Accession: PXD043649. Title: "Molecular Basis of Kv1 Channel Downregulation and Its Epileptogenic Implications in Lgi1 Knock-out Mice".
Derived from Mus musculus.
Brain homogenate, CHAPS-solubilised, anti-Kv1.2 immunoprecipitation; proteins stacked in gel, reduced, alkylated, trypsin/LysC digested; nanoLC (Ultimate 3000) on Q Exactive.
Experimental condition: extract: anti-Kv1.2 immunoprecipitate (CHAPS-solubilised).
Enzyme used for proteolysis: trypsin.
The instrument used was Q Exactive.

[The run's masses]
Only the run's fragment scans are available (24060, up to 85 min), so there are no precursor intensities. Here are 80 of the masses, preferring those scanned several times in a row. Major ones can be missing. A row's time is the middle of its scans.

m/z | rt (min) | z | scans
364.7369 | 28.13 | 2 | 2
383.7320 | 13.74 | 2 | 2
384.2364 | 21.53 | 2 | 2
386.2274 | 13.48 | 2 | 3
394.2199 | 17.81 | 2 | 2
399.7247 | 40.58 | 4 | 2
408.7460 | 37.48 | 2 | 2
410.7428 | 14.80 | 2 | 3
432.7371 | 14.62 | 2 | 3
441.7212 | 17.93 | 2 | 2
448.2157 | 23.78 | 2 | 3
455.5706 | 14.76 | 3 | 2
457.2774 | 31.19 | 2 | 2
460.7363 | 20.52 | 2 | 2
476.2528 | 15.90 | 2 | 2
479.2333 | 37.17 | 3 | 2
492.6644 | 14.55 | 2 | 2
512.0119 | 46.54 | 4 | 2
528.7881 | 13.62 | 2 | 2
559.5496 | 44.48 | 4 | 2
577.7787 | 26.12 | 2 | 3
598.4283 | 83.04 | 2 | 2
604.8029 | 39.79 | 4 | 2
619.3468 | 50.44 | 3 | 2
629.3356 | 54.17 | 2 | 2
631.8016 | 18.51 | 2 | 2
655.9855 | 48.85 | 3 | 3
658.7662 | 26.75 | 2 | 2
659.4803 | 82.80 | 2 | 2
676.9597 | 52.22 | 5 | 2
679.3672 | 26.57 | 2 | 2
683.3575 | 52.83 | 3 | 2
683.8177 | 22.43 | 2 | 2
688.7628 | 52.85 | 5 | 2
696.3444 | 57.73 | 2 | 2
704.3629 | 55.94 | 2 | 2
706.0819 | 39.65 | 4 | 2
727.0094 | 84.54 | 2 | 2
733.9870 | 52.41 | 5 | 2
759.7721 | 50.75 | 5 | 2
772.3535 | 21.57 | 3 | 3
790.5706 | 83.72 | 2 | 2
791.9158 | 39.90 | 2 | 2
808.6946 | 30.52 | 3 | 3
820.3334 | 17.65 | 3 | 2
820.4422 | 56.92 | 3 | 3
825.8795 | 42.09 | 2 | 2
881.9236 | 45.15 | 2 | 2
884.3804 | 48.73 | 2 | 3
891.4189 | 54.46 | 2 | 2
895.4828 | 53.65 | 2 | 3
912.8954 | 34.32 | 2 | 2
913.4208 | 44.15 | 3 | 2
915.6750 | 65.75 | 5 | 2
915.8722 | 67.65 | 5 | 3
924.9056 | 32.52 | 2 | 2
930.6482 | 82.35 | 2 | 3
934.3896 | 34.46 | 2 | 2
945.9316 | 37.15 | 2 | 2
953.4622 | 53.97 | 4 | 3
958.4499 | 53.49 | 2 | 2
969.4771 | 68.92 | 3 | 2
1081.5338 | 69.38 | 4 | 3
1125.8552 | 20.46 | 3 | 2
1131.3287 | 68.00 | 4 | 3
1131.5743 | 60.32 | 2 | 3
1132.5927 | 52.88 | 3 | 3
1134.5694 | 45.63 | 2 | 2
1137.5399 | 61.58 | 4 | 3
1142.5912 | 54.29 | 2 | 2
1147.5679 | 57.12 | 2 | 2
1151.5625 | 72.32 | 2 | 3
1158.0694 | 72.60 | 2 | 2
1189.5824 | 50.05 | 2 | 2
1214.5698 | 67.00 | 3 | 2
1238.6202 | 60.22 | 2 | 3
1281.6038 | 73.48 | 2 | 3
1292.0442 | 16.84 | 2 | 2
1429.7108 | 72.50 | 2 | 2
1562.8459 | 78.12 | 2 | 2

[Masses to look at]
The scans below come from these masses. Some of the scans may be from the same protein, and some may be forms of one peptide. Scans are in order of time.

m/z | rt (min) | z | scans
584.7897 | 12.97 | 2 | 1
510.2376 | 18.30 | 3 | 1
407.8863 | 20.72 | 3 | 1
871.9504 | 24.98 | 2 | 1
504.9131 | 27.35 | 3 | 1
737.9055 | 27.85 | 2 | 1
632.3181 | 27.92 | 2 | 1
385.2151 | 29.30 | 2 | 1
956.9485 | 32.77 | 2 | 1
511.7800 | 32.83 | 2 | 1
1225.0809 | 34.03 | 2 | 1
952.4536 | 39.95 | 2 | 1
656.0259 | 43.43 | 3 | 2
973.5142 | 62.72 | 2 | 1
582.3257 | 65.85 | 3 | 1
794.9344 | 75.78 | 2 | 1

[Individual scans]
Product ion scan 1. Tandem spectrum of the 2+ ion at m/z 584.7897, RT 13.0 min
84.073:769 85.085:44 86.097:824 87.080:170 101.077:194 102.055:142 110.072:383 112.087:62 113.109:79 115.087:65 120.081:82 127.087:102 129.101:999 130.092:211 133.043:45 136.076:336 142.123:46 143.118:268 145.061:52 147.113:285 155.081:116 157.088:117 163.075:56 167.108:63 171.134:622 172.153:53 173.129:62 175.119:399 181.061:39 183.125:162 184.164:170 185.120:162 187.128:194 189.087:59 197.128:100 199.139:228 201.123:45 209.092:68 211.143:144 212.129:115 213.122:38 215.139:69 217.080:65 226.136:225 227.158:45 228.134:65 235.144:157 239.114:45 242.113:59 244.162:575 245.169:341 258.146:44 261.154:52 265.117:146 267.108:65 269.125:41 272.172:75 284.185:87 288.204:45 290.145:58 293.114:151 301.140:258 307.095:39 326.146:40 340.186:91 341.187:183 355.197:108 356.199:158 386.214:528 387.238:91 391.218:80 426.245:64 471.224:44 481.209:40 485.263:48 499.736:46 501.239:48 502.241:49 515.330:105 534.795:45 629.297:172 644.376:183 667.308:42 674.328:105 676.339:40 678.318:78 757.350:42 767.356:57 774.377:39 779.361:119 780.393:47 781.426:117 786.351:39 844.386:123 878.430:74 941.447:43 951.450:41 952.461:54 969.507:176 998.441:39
Interpretation: GLGPSQQDPNR
Est. probability: 0.99
Not ruled out: n/a
Source protein: Transient receptor potential cation channel subfamily V member 2 (Trpv2, Q9WTR1)
Labelled peaks: 86.097 -> imm L/I, 112.087 -> imm R-NH3, 143.118 -> a2+, 175.119 -> y1+, 228.134 -> b3+, 386.214 -> y3+, 471.224 -> y8++, 499.736 -> y9++, 501.239 -> y4+, 629.297 -> y5+, 757.350 -> y6+, 844.386 -> y7+, 941.447 -> y8+

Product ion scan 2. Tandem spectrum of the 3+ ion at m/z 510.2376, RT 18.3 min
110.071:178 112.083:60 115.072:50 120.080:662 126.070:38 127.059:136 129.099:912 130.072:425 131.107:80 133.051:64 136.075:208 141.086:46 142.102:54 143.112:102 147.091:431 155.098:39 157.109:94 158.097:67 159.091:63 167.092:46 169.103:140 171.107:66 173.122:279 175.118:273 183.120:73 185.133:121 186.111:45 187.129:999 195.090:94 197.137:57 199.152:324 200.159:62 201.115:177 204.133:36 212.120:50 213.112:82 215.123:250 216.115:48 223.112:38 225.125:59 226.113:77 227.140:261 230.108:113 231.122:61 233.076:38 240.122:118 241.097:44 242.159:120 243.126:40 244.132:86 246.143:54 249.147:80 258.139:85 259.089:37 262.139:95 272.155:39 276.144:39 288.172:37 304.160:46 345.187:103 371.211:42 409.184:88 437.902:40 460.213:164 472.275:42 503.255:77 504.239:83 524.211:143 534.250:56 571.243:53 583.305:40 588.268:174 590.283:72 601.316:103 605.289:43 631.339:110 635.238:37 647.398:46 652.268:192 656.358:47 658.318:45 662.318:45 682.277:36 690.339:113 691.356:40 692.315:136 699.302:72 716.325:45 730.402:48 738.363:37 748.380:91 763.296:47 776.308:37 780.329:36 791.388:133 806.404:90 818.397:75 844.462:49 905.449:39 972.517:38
Interpretation: TLKEEFQQDM[Oxidation]SR as its M+1 isotope
Est. probability: 0.80
Not ruled out: TLKEEFQ[Deamidated]QDM[Oxidation]SR (0.10)
Either deamidation, or the instrument picked a heavier isotope.
Source protein: Xylosyl- and glucuronyltransferase LARGE1 (Large1, Q9Z1M7)
Labelled peaks under the best match: 120.080 -> imm F, 157.109 -> y1-H2O+, 175.118 -> y1+, 345.187 -> y3-CH4SO+, 409.184 -> y3+, 460.213 -> y4-CH4SO+, 472.275 -> b4+, 524.211 -> y4+, 583.305 -> b5-H2O+, 588.268 -> y5-CH4SO+, 601.316 -> b5+, 635.238 -> y5-NH3+, 652.268 -> y5+, 716.325 -> y6-CH4SO+, 748.380 -> b6+, 763.296 -> y6-NH3+, 780.329 -> y6+

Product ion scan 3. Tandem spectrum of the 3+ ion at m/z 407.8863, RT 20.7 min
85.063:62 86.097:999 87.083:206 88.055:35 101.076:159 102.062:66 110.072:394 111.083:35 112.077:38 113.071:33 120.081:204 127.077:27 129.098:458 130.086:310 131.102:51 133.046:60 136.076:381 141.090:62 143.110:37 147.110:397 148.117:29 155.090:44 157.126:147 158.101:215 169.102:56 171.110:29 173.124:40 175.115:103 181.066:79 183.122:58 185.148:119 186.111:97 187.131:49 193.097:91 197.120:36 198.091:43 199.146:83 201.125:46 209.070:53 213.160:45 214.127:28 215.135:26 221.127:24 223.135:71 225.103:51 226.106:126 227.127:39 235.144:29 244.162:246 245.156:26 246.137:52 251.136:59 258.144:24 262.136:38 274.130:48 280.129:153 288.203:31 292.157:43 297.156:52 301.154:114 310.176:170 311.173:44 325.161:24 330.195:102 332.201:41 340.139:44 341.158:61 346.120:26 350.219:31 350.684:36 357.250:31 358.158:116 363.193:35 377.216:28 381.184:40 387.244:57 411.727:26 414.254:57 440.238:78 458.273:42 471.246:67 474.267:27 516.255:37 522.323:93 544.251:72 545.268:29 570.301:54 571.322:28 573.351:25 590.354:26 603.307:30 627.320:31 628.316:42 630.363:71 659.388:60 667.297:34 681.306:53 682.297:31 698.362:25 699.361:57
Interpretation: QNVGYHIVYK as its M+1 isotope
Est. probability: 0.99
Not ruled out: n/a
Source protein: Xylosyl- and glucuronyltransferase LARGE1 (Large1, Q9Z1M7)
Labelled peaks: 86.097 -> imm L/I, 110.072 -> imm H, 130.086 -> y1-NH3+, 136.076 -> imm Y, 310.176 -> y2+, 330.195 -> y5++, 341.158 -> b6-H2O++, 350.219 -> internal HIV, 381.184 -> b4-H2O+, 411.727 -> y6++, 440.238 -> y7++, 522.323 -> y4+, 544.251 -> b5-H2O+, 659.388 -> y5+, 681.306 -> b6-H2O+, 682.297 -> b6-NH3+

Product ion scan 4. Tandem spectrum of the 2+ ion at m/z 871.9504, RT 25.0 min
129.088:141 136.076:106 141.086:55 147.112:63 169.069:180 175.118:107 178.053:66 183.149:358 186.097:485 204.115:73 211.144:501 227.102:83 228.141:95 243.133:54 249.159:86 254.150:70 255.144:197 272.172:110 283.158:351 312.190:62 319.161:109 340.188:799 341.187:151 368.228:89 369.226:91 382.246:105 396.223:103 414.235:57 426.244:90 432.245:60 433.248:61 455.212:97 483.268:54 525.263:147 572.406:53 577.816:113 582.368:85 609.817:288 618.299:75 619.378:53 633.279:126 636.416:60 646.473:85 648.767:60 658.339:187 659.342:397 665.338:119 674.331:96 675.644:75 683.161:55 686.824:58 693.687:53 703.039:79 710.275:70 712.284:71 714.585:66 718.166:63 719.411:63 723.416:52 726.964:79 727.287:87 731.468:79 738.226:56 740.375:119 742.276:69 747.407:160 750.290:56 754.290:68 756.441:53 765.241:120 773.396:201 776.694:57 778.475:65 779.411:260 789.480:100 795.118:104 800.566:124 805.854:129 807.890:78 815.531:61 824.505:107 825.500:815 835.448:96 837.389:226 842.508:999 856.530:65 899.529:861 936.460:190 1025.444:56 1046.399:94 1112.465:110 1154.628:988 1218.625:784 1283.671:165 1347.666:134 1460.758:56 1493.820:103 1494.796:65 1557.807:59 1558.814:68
Interpretation: GQPLEPK[Carbamidomethyl]VYTM[Oxidation]GPPR
Est. probability: 0.75
Not ruled out: something else (0.25)
Labelled peaks: 136.076 -> imm Y, 175.118 -> y1+, 255.144 -> a3+, 272.172 -> y2+, 340.188 -> internal PLE, 368.228 -> a4+, 369.226 -> y3+, 382.246 -> internal PK[Carbamidomethyl]V, 396.223 -> b4+, 426.244 -> y4+, 525.263 -> b5+, 577.816 -> y10-CH4SO++, 609.817 -> y10++, 665.338 -> y11-H2O++, 674.331 -> y6+, 747.407 -> y13-CH4SO++, 773.396 -> y7-CH4SO+, 779.411 -> y13++, 837.389 -> y7+, 936.460 -> y8+, 1154.628 -> y10-CH4SO+, 1218.625 -> y10+, 1283.671 -> y11-CH4SO+, 1347.666 -> y11+, 1460.758 -> y12+, 1557.807 -> y13+, 1558.814 -> y13+ 13C

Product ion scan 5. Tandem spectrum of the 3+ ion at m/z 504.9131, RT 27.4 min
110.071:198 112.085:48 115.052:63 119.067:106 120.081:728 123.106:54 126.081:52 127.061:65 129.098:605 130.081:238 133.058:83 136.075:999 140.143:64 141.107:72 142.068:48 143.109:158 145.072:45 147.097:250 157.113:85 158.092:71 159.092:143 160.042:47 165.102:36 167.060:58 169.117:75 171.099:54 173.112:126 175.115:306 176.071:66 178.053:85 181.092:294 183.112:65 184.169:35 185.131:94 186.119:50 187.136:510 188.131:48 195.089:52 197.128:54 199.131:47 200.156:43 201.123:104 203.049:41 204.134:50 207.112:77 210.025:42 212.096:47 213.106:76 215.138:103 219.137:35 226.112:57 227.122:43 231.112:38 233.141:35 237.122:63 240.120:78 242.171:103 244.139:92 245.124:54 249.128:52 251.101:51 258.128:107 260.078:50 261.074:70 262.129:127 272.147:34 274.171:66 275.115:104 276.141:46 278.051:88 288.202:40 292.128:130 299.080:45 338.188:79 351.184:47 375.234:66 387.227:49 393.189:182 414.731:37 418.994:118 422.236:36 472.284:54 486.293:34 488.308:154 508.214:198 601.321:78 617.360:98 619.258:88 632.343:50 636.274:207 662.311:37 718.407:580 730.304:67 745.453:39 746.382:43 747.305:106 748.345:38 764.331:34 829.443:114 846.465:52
Interpretation: TLKEEFQQDMSR as its M+1 isotope
Est. probability: 0.98
Not ruled out: n/a
Source protein: Xylosyl- and glucuronyltransferase LARGE1 (Large1, Q9Z1M7)
Labelled peaks: 112.085 -> imm R-NH3, 120.081 -> imm F, 158.092 -> y1-NH3+, 175.115 -> y1+, 197.128 -> b2-H2O+, 215.138 -> b2+, 244.139 -> y2-H2O+, 245.124 -> y2-NH3+, 393.189 -> y3+, 508.214 -> y4+, 601.321 -> b5+, 636.274 -> y5+, 747.305 -> y6-NH3+, 764.331 -> y6+

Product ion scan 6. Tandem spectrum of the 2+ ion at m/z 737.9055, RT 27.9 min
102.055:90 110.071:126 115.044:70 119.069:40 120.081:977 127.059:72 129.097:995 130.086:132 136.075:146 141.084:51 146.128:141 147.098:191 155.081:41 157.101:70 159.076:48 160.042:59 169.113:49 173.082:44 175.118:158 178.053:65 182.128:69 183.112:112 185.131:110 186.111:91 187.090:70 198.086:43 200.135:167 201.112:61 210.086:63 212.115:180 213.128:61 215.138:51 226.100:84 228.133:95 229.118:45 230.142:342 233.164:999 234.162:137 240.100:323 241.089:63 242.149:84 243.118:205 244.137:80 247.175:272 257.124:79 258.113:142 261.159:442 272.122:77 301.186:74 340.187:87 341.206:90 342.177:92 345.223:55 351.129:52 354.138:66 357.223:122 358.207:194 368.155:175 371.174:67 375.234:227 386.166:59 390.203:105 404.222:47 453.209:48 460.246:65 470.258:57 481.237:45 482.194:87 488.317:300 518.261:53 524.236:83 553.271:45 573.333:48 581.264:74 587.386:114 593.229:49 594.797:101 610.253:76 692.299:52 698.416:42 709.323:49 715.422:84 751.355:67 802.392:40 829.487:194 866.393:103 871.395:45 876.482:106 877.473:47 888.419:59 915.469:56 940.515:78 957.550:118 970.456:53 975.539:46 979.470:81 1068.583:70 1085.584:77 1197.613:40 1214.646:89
Interpretation: FLEQQNKALAAEL
Est. probability: 0.55
Not ruled out: something else (0.45)
Source protein: Glial fibrillary acidic protein (Gfap, P03995), if the peptide is right
Labelled peaks: 102.055 -> imm E, 120.081 -> imm F, 233.164 -> a2+, 261.159 -> b2+, 272.122 -> internal AAE, 368.155 -> internal EQQ-H2O, 386.166 -> internal EQQ, 390.203 -> b3+, 470.258 -> y9-H2O++, 518.261 -> b4+, 698.416 -> y7-NH3+, 715.422 -> y7+, 829.487 -> y8+, 940.515 -> y9-NH3+, 957.550 -> y9+, 1068.583 -> y10-NH3+, 1085.584 -> y10+, 1197.613 -> b11-NH3+, 1214.646 -> b11+

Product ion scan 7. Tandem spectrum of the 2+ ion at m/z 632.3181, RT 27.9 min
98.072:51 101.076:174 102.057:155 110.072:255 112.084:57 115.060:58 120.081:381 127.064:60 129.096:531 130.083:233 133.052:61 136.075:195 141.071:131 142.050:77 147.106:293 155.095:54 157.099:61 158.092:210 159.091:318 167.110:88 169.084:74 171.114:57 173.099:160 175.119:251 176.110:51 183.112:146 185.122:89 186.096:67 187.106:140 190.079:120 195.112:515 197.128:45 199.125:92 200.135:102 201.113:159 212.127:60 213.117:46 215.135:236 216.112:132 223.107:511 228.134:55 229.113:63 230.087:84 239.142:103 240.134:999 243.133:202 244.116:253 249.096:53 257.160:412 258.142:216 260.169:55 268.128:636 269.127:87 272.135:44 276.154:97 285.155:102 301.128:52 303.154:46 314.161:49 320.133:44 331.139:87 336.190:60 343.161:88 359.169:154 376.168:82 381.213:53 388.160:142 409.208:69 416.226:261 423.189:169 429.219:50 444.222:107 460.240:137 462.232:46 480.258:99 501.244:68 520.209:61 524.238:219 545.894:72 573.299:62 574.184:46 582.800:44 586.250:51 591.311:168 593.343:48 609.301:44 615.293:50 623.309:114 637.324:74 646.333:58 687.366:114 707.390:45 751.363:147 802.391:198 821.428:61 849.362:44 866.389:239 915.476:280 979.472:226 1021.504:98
Interpretation: LEAENNLAAYR
Est. probability: 0.90
Not ruled out: n/a
Source protein: Glial fibrillary acidic protein (Gfap, P03995)
Labelled peaks: 136.075 -> imm Y, 158.092 -> y1-NH3+, 175.119 -> y1+, 215.135 -> a2+, 243.133 -> b2+, 480.258 -> y4+, 593.343 -> y5+, 623.309 -> prec-H2O++, 707.390 -> y6+, 821.428 -> y7+, 1021.504 -> y9+

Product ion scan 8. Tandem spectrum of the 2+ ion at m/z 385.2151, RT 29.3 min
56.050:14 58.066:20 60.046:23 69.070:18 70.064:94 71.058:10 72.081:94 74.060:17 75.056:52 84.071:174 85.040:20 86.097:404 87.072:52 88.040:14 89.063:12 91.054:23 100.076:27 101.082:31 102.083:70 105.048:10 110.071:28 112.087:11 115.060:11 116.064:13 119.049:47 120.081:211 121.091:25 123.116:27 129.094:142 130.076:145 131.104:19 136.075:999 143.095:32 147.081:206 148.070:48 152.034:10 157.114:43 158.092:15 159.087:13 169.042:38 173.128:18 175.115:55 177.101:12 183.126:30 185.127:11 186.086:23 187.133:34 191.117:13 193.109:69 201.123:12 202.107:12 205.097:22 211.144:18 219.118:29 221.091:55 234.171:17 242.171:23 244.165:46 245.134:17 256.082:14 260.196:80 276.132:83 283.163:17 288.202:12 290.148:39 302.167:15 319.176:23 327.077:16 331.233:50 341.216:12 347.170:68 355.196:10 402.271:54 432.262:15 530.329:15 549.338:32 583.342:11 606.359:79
Interpretation: YGFAALK
Est. probability: 0.98
Not ruled out: n/a
Source protein: Xylosyl- and glucuronyltransferase LARGE1 (Large1, Q9Z1M7)
Labelled peaks: 86.097 -> imm L/I, 120.081 -> imm F, 136.075 -> imm Y, 177.101 -> internal GF-CO, 185.127 -> internal AL, 205.097 -> internal GF, 221.091 -> b2+, 260.196 -> y2+, 276.132 -> internal GFA, 290.148 -> internal FAA, 331.233 -> y3+, 347.170 -> internal GFAA, 402.271 -> y4+, 549.338 -> y5+, 606.359 -> y6+

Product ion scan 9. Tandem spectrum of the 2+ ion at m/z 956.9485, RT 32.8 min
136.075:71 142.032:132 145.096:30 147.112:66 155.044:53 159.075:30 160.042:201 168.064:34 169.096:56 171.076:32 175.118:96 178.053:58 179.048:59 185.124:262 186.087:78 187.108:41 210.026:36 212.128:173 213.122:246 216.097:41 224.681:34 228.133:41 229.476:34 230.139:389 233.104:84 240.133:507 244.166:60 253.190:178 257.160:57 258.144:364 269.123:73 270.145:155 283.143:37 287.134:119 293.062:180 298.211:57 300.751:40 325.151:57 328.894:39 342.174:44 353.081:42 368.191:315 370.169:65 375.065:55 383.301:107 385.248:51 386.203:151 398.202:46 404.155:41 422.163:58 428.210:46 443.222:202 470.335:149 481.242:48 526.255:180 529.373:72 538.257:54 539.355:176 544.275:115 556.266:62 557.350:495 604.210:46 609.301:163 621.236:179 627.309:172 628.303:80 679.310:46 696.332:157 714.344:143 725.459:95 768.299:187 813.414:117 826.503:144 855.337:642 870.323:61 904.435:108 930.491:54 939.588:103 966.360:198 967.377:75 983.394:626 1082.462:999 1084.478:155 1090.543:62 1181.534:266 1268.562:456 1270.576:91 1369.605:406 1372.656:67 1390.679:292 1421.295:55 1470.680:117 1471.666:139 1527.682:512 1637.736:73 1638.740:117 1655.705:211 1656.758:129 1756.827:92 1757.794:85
Interpretation: [Carbamidomethyl]-VTQGTTSVVQSFNRGDC[Carbamidomethyl]
Est. probability: 0.70
Not ruled out: something else (0.30)
Labelled peaks: 159.075 -> internal GT, 169.096 -> internal SV-H2O, 179.048 -> y1+, 186.087 -> internal QG, 187.108 -> internal SV, 216.097 -> internal QS, 228.133 -> internal VQ, 240.133 -> b2-H2O+, 258.144 -> b2+, 269.123 -> internal TQG-H2O, 287.134 -> internal TQG, 368.191 -> b3-H2O+, 386.203 -> b3+, 443.222 -> b4+, 526.255 -> b5-H2O+, 544.275 -> b5+, 604.210 -> y5-NH3+, 621.236 -> y5+, 627.309 -> b6-H2O+, 714.344 -> b7-H2O+, 768.299 -> y6+, 813.414 -> b8-H2O+, 855.337 -> y7+, 930.491 -> b9+, 966.360 -> y8-NH3+, 983.394 -> y8+, 1082.462 -> y9+, 1181.534 -> y10+, 1268.562 -> y11+, 1369.605 -> y12+, 1470.680 -> y13+, 1527.682 -> y14+, 1637.736 -> y15-H2O+, 1638.740 -> y15-H2O+ 13C

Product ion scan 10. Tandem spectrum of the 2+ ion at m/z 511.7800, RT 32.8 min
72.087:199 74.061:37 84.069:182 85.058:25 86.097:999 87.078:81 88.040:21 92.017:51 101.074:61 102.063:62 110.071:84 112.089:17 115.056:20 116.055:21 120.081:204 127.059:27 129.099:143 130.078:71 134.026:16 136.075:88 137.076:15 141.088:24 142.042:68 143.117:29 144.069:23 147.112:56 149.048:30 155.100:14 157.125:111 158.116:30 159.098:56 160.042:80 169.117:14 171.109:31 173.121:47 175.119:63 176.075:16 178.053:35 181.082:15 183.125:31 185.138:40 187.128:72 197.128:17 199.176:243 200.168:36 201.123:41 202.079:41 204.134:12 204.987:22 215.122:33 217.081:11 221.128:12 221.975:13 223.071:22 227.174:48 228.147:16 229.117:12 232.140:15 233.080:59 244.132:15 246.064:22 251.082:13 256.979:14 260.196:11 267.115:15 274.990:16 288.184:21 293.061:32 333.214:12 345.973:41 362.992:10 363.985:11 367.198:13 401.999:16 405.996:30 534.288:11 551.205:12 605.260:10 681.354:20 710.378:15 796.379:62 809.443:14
Interpretation: LIDFSNSVK
Est. probability: 0.99
Not ruled out: n/a
Source protein: Plastin-3 (Pls3, B1AX58)
Labelled peaks: 86.097 -> imm L/I, 88.040 -> imm D, 120.081 -> imm F, 147.112 -> y1+, 227.174 -> b2+, 333.214 -> y3+, 534.288 -> y5+, 681.354 -> y6+, 796.379 -> y7+

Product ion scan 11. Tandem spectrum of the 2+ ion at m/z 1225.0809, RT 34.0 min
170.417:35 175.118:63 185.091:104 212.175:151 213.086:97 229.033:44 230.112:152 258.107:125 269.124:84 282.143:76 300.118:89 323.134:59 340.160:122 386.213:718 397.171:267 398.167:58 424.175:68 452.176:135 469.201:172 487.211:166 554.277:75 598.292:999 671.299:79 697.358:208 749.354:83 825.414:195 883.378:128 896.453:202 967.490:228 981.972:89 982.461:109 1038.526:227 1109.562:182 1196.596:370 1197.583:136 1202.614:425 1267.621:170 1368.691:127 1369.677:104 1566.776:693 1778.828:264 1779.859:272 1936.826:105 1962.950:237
Interpretation: AGTQEPSPDPTTASAAAAQVPDGGPR
Est. probability: 0.99
Not ruled out: n/a
Source protein: a variant or close relative of Serine/threonine-protein kinase WNK2 (Wnk2, Q3UH66)
Labelled peaks: 175.118 -> y1+, 185.091 -> internal PS, 213.086 -> internal PD, 230.112 -> b3+, 258.107 -> internal QE, 282.143 -> internal PSP, 300.118 -> internal SPD, 340.160 -> b4-H2O+, 386.213 -> y4+, 397.171 -> internal PSPD, 469.201 -> b5-H2O+, 487.211 -> b5+, 598.292 -> y6+, 671.299 -> b7+, 697.358 -> y7+, 825.414 -> y8+, 883.378 -> b9+, 896.453 -> y9+, 967.490 -> y10+, 981.972 -> y21++, 1038.526 -> y11+, 1109.562 -> y12+, 1196.596 -> y13+, 1267.621 -> y14+, 1566.776 -> y17+, 1962.950 -> y21+

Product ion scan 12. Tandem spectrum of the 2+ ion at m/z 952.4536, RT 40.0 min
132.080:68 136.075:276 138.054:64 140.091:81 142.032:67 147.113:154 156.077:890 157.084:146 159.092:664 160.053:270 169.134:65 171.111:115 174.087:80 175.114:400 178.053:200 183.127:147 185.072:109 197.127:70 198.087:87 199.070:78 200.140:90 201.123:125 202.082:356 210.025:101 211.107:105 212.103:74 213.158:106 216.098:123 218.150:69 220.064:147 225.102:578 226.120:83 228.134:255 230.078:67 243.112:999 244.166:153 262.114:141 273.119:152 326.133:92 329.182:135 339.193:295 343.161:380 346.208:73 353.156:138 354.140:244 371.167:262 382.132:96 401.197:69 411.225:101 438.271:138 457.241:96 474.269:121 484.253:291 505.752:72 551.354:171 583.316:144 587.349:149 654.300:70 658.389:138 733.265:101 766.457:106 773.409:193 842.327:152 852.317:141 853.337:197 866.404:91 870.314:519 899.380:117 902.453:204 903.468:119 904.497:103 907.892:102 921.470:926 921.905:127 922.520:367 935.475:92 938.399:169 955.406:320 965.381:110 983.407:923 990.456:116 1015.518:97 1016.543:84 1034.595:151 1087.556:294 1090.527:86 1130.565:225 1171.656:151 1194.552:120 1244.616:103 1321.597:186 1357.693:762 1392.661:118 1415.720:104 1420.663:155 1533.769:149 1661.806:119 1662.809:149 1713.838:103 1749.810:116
Interpretation: NSASEEDHLPLQVLQSH
Est. probability: 0.99
Not ruled out: n/a
Source protein: Transient receptor potential cation channel subfamily V member 2 (Trpv2, Q9WTR1)
Labelled peaks: 156.077 -> y1+, 174.087 -> a2+, 202.082 -> b2+, 225.102 -> y2-H2O+, 243.112 -> y2+, 273.119 -> b3+, 329.182 -> internal LQS, 353.156 -> y3-H2O+, 354.140 -> y3-NH3+, 371.167 -> y3+, 382.132 -> internal EDH, 438.271 -> internal PLQV, 484.253 -> y4+, 551.354 -> internal PLQVL, 583.316 -> y5+, 733.265 -> b7+, 842.327 -> a8+, 852.317 -> b8-H2O+, 866.404 -> b16-NH3++, 870.314 -> b8+, 904.497 -> y8-NH3+, 955.406 -> a9+, 965.381 -> b9-H2O+, 983.407 -> b9+, 1034.595 -> y9+, 1171.656 -> y10+, 1321.597 -> b12+, 1415.720 -> y12+, 1420.663 -> b13+, 1533.769 -> b14+, 1661.806 -> b15+, 1662.809 -> b15+ 13C

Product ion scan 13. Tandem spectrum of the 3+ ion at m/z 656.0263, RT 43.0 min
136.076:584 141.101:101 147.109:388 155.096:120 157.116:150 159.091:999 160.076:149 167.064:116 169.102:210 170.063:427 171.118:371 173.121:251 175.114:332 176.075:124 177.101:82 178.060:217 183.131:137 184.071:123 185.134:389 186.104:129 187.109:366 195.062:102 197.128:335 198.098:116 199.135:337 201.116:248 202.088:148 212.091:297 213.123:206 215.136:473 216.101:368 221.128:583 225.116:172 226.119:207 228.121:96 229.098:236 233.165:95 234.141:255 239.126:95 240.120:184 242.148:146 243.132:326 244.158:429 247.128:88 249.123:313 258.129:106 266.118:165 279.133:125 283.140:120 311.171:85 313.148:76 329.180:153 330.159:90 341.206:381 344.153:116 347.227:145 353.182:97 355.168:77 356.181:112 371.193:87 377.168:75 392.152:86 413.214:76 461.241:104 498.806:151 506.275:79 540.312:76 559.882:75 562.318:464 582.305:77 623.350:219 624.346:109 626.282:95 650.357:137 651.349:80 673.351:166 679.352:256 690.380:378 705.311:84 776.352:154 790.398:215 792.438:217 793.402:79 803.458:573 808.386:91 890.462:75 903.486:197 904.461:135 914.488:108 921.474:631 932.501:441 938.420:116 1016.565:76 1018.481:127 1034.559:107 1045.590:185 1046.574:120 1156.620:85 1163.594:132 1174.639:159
Interpretation: GTKDLSAKQLQEM[Oxidation]LGLSK as its M+3 isotope
Est. probability: 0.45
Not ruled out: GTKDLSAKQ[Deamidated]LQEM[Oxidation]LGLSK as its M+2 isotope (0.05); something else (0.50)
Either deamidation, or the instrument picked a heavier isotope.
Source protein: Protein transport protein Sec23A (Sec23a, Q01405), if the peptide is right
Labelled peaks under the best match: 234.141 -> y2+, 347.227 -> y3+, 461.241 -> y8++, 650.357 -> b12++, 673.351 -> b7+, 793.402 -> y7+, 904.461 -> y8-NH3+, 921.474 -> y8+, 1034.559 -> y9+

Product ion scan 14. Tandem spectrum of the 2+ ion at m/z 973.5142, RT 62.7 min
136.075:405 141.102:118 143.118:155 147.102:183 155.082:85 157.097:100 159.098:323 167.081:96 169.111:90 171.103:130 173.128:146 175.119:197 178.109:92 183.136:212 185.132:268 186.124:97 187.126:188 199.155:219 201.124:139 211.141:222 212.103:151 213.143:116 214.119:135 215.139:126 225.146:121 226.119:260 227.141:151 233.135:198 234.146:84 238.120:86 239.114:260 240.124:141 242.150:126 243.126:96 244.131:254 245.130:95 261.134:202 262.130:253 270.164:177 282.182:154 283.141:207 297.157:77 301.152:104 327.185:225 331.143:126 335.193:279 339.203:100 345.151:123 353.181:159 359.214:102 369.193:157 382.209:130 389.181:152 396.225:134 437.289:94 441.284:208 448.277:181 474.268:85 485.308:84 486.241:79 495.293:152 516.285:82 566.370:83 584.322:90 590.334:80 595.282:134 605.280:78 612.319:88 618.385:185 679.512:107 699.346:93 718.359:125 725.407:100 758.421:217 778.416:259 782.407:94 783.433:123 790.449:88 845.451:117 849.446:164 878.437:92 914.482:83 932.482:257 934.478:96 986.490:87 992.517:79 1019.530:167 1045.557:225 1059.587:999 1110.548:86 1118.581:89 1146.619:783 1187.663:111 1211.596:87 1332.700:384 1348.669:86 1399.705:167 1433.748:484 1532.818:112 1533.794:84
Interpretation: IGVGSVTWSPLAC[Carbamidomethyl]GLITSK
Est. probability: 0.90
Not ruled out: n/a
Source protein: Potassium voltage-gated channel, shaker-related subfamily, beta member 3 (Kcnab3, Q8VD73)
Labelled peaks: 143.118 -> a2+, 214.119 -> internal GVG, 226.119 -> internal VGS-H2O, 234.146 -> y2+, 244.131 -> internal VGS, 282.182 -> internal PLA, 301.152 -> internal GVGS, 331.143 -> internal C[Carbamidomethyl]GL, 335.193 -> y3+, 396.225 -> b5-H2O+, 448.277 -> y4+, 495.293 -> b6-H2O+, 612.319 -> internal PLAC[Carbamidomethyl]GL, 618.385 -> y6+, 778.416 -> y7+, 849.446 -> y8+, 1059.587 -> y10+, 1146.619 -> y11+, 1332.700 -> y12+, 1433.748 -> y13+, 1532.818 -> y14+

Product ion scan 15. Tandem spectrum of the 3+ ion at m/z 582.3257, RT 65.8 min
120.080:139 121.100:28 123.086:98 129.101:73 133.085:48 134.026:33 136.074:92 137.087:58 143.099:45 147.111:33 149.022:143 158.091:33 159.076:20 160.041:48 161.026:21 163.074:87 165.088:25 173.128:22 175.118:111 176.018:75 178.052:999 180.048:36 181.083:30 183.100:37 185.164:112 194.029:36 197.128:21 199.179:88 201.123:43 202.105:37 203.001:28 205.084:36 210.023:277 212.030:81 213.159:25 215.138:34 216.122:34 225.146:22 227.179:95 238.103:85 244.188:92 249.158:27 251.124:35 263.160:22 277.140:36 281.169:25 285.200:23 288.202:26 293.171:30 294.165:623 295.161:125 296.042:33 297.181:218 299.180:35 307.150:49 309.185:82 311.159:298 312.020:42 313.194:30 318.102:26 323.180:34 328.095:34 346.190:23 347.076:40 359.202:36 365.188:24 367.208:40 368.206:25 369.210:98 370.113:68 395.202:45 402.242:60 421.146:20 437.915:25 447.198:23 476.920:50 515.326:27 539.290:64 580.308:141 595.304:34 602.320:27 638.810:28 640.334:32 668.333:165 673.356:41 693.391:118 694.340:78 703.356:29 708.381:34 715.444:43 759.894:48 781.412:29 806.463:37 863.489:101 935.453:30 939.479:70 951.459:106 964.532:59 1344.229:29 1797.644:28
Interpretation: RGVPEELTGLLEYLR
Est. probability: 0.99
Not ruled out: n/a
Source protein: Transient receptor potential cation channel subfamily V member 2 (Trpv2, Q9WTR1)
Labelled peaks: 136.074 -> imm Y, 158.091 -> y1-NH3+, 175.118 -> y1+, 285.200 -> a3+, 288.202 -> y2+, 313.194 -> b3+, 539.290 -> b5+, 580.308 -> y4+, 640.334 -> a6+, 668.333 -> b6+, 693.391 -> y5+, 708.381 -> y12-NH3++, 781.412 -> b7+, 806.463 -> y6+, 863.489 -> y7+, 939.479 -> b9+, 964.532 -> y8+

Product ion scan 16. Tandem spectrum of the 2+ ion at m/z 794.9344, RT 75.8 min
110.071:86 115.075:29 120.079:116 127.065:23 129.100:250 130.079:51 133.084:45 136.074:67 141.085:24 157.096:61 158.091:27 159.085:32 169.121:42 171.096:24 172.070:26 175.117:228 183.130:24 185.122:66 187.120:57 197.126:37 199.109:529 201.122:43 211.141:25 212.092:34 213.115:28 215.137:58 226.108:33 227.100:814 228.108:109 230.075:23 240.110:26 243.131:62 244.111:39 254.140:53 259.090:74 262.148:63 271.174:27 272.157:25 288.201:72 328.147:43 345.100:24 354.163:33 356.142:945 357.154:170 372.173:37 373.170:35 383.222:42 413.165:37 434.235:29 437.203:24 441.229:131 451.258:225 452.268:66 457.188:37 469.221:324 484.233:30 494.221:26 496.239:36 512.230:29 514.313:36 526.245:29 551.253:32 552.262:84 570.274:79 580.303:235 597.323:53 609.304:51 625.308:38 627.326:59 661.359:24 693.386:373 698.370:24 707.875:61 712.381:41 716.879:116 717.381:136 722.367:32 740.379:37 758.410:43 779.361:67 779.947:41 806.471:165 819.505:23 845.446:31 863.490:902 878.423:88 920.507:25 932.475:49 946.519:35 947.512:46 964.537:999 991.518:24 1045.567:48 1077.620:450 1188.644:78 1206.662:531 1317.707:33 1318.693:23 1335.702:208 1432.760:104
Compared with scan 15, this peptide measures about 156.10 Da lighter. The peaks in common include scan 15's y1+, y2+, y4+, y5+, y6+, y7+ and y8+. Shifted by that mass: that scan's b3+ to 157.096 (b2+ here), b6+ to 512.230 (b5+ here), b7+ to 625.308 (b6+ here).
Interpretation: GVPEELTGLLEYLR
Est. probability: 0.99
Not ruled out: n/a
Source protein: Transient receptor potential cation channel subfamily V member 2 (Trpv2, Q9WTR1)
Labelled peaks: 129.100 -> a2+, 136.074 -> imm Y, 157.096 -> b2+, 158.091 -> y1-NH3+, 175.117 -> y1+, 197.126 -> internal VP, 215.137 -> internal LT, 227.100 -> internal PE, 243.131 -> internal EL, 259.090 -> internal EE, 271.174 -> y2-NH3+, 272.157 -> internal LTG, 288.201 -> y2+, 354.163 -> internal EEL-H2O, 356.142 -> internal PEE, 372.173 -> internal EEL, 434.235 -> y3-NH3+, 451.258 -> y3+, 469.221 -> internal PEEL, 484.233 -> a5+, 494.221 -> b5-H2O+, 512.230 -> b5+, 570.274 -> internal PEELT, 580.303 -> y4+, 597.323 -> a6+, 625.308 -> b6+, 693.386 -> y5+, 707.875 -> y12-H2O++, 716.879 -> y12++, 717.381 -> y12++ 13C, 806.471 -> y6+, 863.490 -> y7+, 946.519 -> y8-H2O+, 947.512 -> y8-NH3+, 964.537 -> y8+, 1077.620 -> y9+, 1188.644 -> y10-H2O+, 1206.662 -> y10+, 1335.702 -> y11+, 1432.760 -> y12+

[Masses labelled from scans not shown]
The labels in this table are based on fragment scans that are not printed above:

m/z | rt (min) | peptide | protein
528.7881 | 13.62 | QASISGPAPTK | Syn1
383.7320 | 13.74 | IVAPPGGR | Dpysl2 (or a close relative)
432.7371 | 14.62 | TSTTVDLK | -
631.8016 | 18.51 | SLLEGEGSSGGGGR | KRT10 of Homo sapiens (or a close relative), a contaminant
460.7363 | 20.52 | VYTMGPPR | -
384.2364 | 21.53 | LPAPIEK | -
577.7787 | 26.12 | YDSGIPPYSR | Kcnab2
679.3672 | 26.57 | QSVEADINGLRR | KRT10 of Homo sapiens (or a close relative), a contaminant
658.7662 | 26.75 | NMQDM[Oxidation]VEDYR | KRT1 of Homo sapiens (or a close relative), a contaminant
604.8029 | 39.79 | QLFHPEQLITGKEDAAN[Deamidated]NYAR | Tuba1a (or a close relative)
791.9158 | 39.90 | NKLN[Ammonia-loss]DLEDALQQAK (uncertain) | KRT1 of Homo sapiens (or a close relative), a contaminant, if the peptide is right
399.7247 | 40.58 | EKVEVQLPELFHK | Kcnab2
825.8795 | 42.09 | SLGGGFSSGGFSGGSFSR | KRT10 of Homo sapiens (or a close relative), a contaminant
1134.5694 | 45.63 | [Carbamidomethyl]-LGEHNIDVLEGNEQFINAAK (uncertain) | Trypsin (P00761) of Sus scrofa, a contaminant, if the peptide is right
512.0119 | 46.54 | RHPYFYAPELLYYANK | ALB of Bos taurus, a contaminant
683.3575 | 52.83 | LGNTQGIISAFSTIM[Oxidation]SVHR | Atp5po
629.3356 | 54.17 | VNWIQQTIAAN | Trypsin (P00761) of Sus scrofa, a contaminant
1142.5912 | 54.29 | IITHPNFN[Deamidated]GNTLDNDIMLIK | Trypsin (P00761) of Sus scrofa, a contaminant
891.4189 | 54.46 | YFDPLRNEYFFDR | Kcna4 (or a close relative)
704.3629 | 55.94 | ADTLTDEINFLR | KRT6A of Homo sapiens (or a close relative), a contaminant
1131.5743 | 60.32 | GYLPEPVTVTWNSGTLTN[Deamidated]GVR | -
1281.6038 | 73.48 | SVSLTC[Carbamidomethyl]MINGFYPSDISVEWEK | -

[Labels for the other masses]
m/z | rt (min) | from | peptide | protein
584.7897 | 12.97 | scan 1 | GLGPSQQDPNR | Trpv2
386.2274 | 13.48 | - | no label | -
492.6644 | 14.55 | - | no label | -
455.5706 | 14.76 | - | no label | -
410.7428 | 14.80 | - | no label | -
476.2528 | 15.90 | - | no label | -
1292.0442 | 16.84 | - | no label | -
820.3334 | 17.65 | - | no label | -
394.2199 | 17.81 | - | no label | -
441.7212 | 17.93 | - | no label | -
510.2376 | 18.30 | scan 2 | TLKEEFQQDM[Oxidation]SR as its M+1 isotope (uncertain) | Large1
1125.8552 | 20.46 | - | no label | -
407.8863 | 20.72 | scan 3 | QNVGYHIVYK as its M+1 isotope | Large1
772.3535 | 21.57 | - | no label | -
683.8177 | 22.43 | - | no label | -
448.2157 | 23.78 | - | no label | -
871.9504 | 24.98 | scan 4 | GQPLEPK[Carbamidomethyl]VYTM[Oxidation]GPPR (uncertain) | -
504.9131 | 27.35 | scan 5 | TLKEEFQQDMSR as its M+1 isotope | Large1
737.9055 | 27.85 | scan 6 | FLEQQNKALAAEL (uncertain) | Gfap, if the peptide is right
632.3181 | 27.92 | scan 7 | LEAENNLAAYR | Gfap
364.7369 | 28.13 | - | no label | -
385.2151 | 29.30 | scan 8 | YGFAALK | Large1
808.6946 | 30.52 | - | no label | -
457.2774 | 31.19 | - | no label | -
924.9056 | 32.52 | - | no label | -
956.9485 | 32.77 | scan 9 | [Carbamidomethyl]-VTQGTTSVVQSFNRGDC[Carbamidomethyl] (uncertain) | -
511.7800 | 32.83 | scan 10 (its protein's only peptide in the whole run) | LIDFSNSVK | Pls3 (rests on one peptide)
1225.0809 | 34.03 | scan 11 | AGTQEPSPDPTTASAAAAQVPDGGPR | a variant or close relative of Wnk2
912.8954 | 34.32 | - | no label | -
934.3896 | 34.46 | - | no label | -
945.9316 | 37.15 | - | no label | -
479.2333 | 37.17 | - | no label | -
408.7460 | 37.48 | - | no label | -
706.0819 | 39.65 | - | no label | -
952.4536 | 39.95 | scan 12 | NSASEEDHLPLQVLQSH | Trpv2
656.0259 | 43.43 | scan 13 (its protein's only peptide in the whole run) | GTKDLSAKQLQEM[Oxidation]LGLSK as its M+3 isotope (only a guess) | Sec23a, if the peptide is right (rests on one peptide)
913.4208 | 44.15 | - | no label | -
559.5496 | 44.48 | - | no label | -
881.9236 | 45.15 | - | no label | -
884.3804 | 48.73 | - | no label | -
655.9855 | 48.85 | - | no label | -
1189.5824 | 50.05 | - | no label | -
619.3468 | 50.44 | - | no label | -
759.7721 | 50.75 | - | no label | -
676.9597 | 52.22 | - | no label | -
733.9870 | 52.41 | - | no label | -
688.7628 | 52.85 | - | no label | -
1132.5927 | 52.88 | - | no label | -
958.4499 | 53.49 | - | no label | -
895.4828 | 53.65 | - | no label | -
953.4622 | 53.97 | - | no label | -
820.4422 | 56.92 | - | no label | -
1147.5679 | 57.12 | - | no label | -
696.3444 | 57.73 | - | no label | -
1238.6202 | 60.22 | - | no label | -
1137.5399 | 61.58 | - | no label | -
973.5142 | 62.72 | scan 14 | IGVGSVTWSPLAC[Carbamidomethyl]GLITSK | Kcnab3
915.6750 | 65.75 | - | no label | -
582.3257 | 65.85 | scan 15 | RGVPEELTGLLEYLR | Trpv2
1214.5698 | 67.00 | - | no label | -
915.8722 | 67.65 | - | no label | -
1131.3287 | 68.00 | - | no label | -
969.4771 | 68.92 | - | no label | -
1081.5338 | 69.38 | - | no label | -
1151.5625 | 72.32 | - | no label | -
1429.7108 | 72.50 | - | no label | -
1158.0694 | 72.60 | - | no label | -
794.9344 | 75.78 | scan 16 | GVPEELTGLLEYLR | Trpv2
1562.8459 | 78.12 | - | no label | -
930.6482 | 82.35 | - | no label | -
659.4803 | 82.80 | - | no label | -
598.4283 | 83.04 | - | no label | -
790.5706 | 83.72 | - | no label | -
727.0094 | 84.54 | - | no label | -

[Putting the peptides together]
- Scans 1, 12, 15 and 16: 4 peptides of Transient receptor potential cation channel subfamily V member 2 (Trpv2, Q9WTR1). These scans cover residues 59-69, 81-95 and 740-756 of its 756 residues.
- Scans 2, 3, 5 and 8: 3 peptides of Xylosyl- and glucuronyltransferase LARGE1 (Large1, Q9Z1M7). These scans cover residues 527-536, 729-740 and 742-748 of its 756 residues.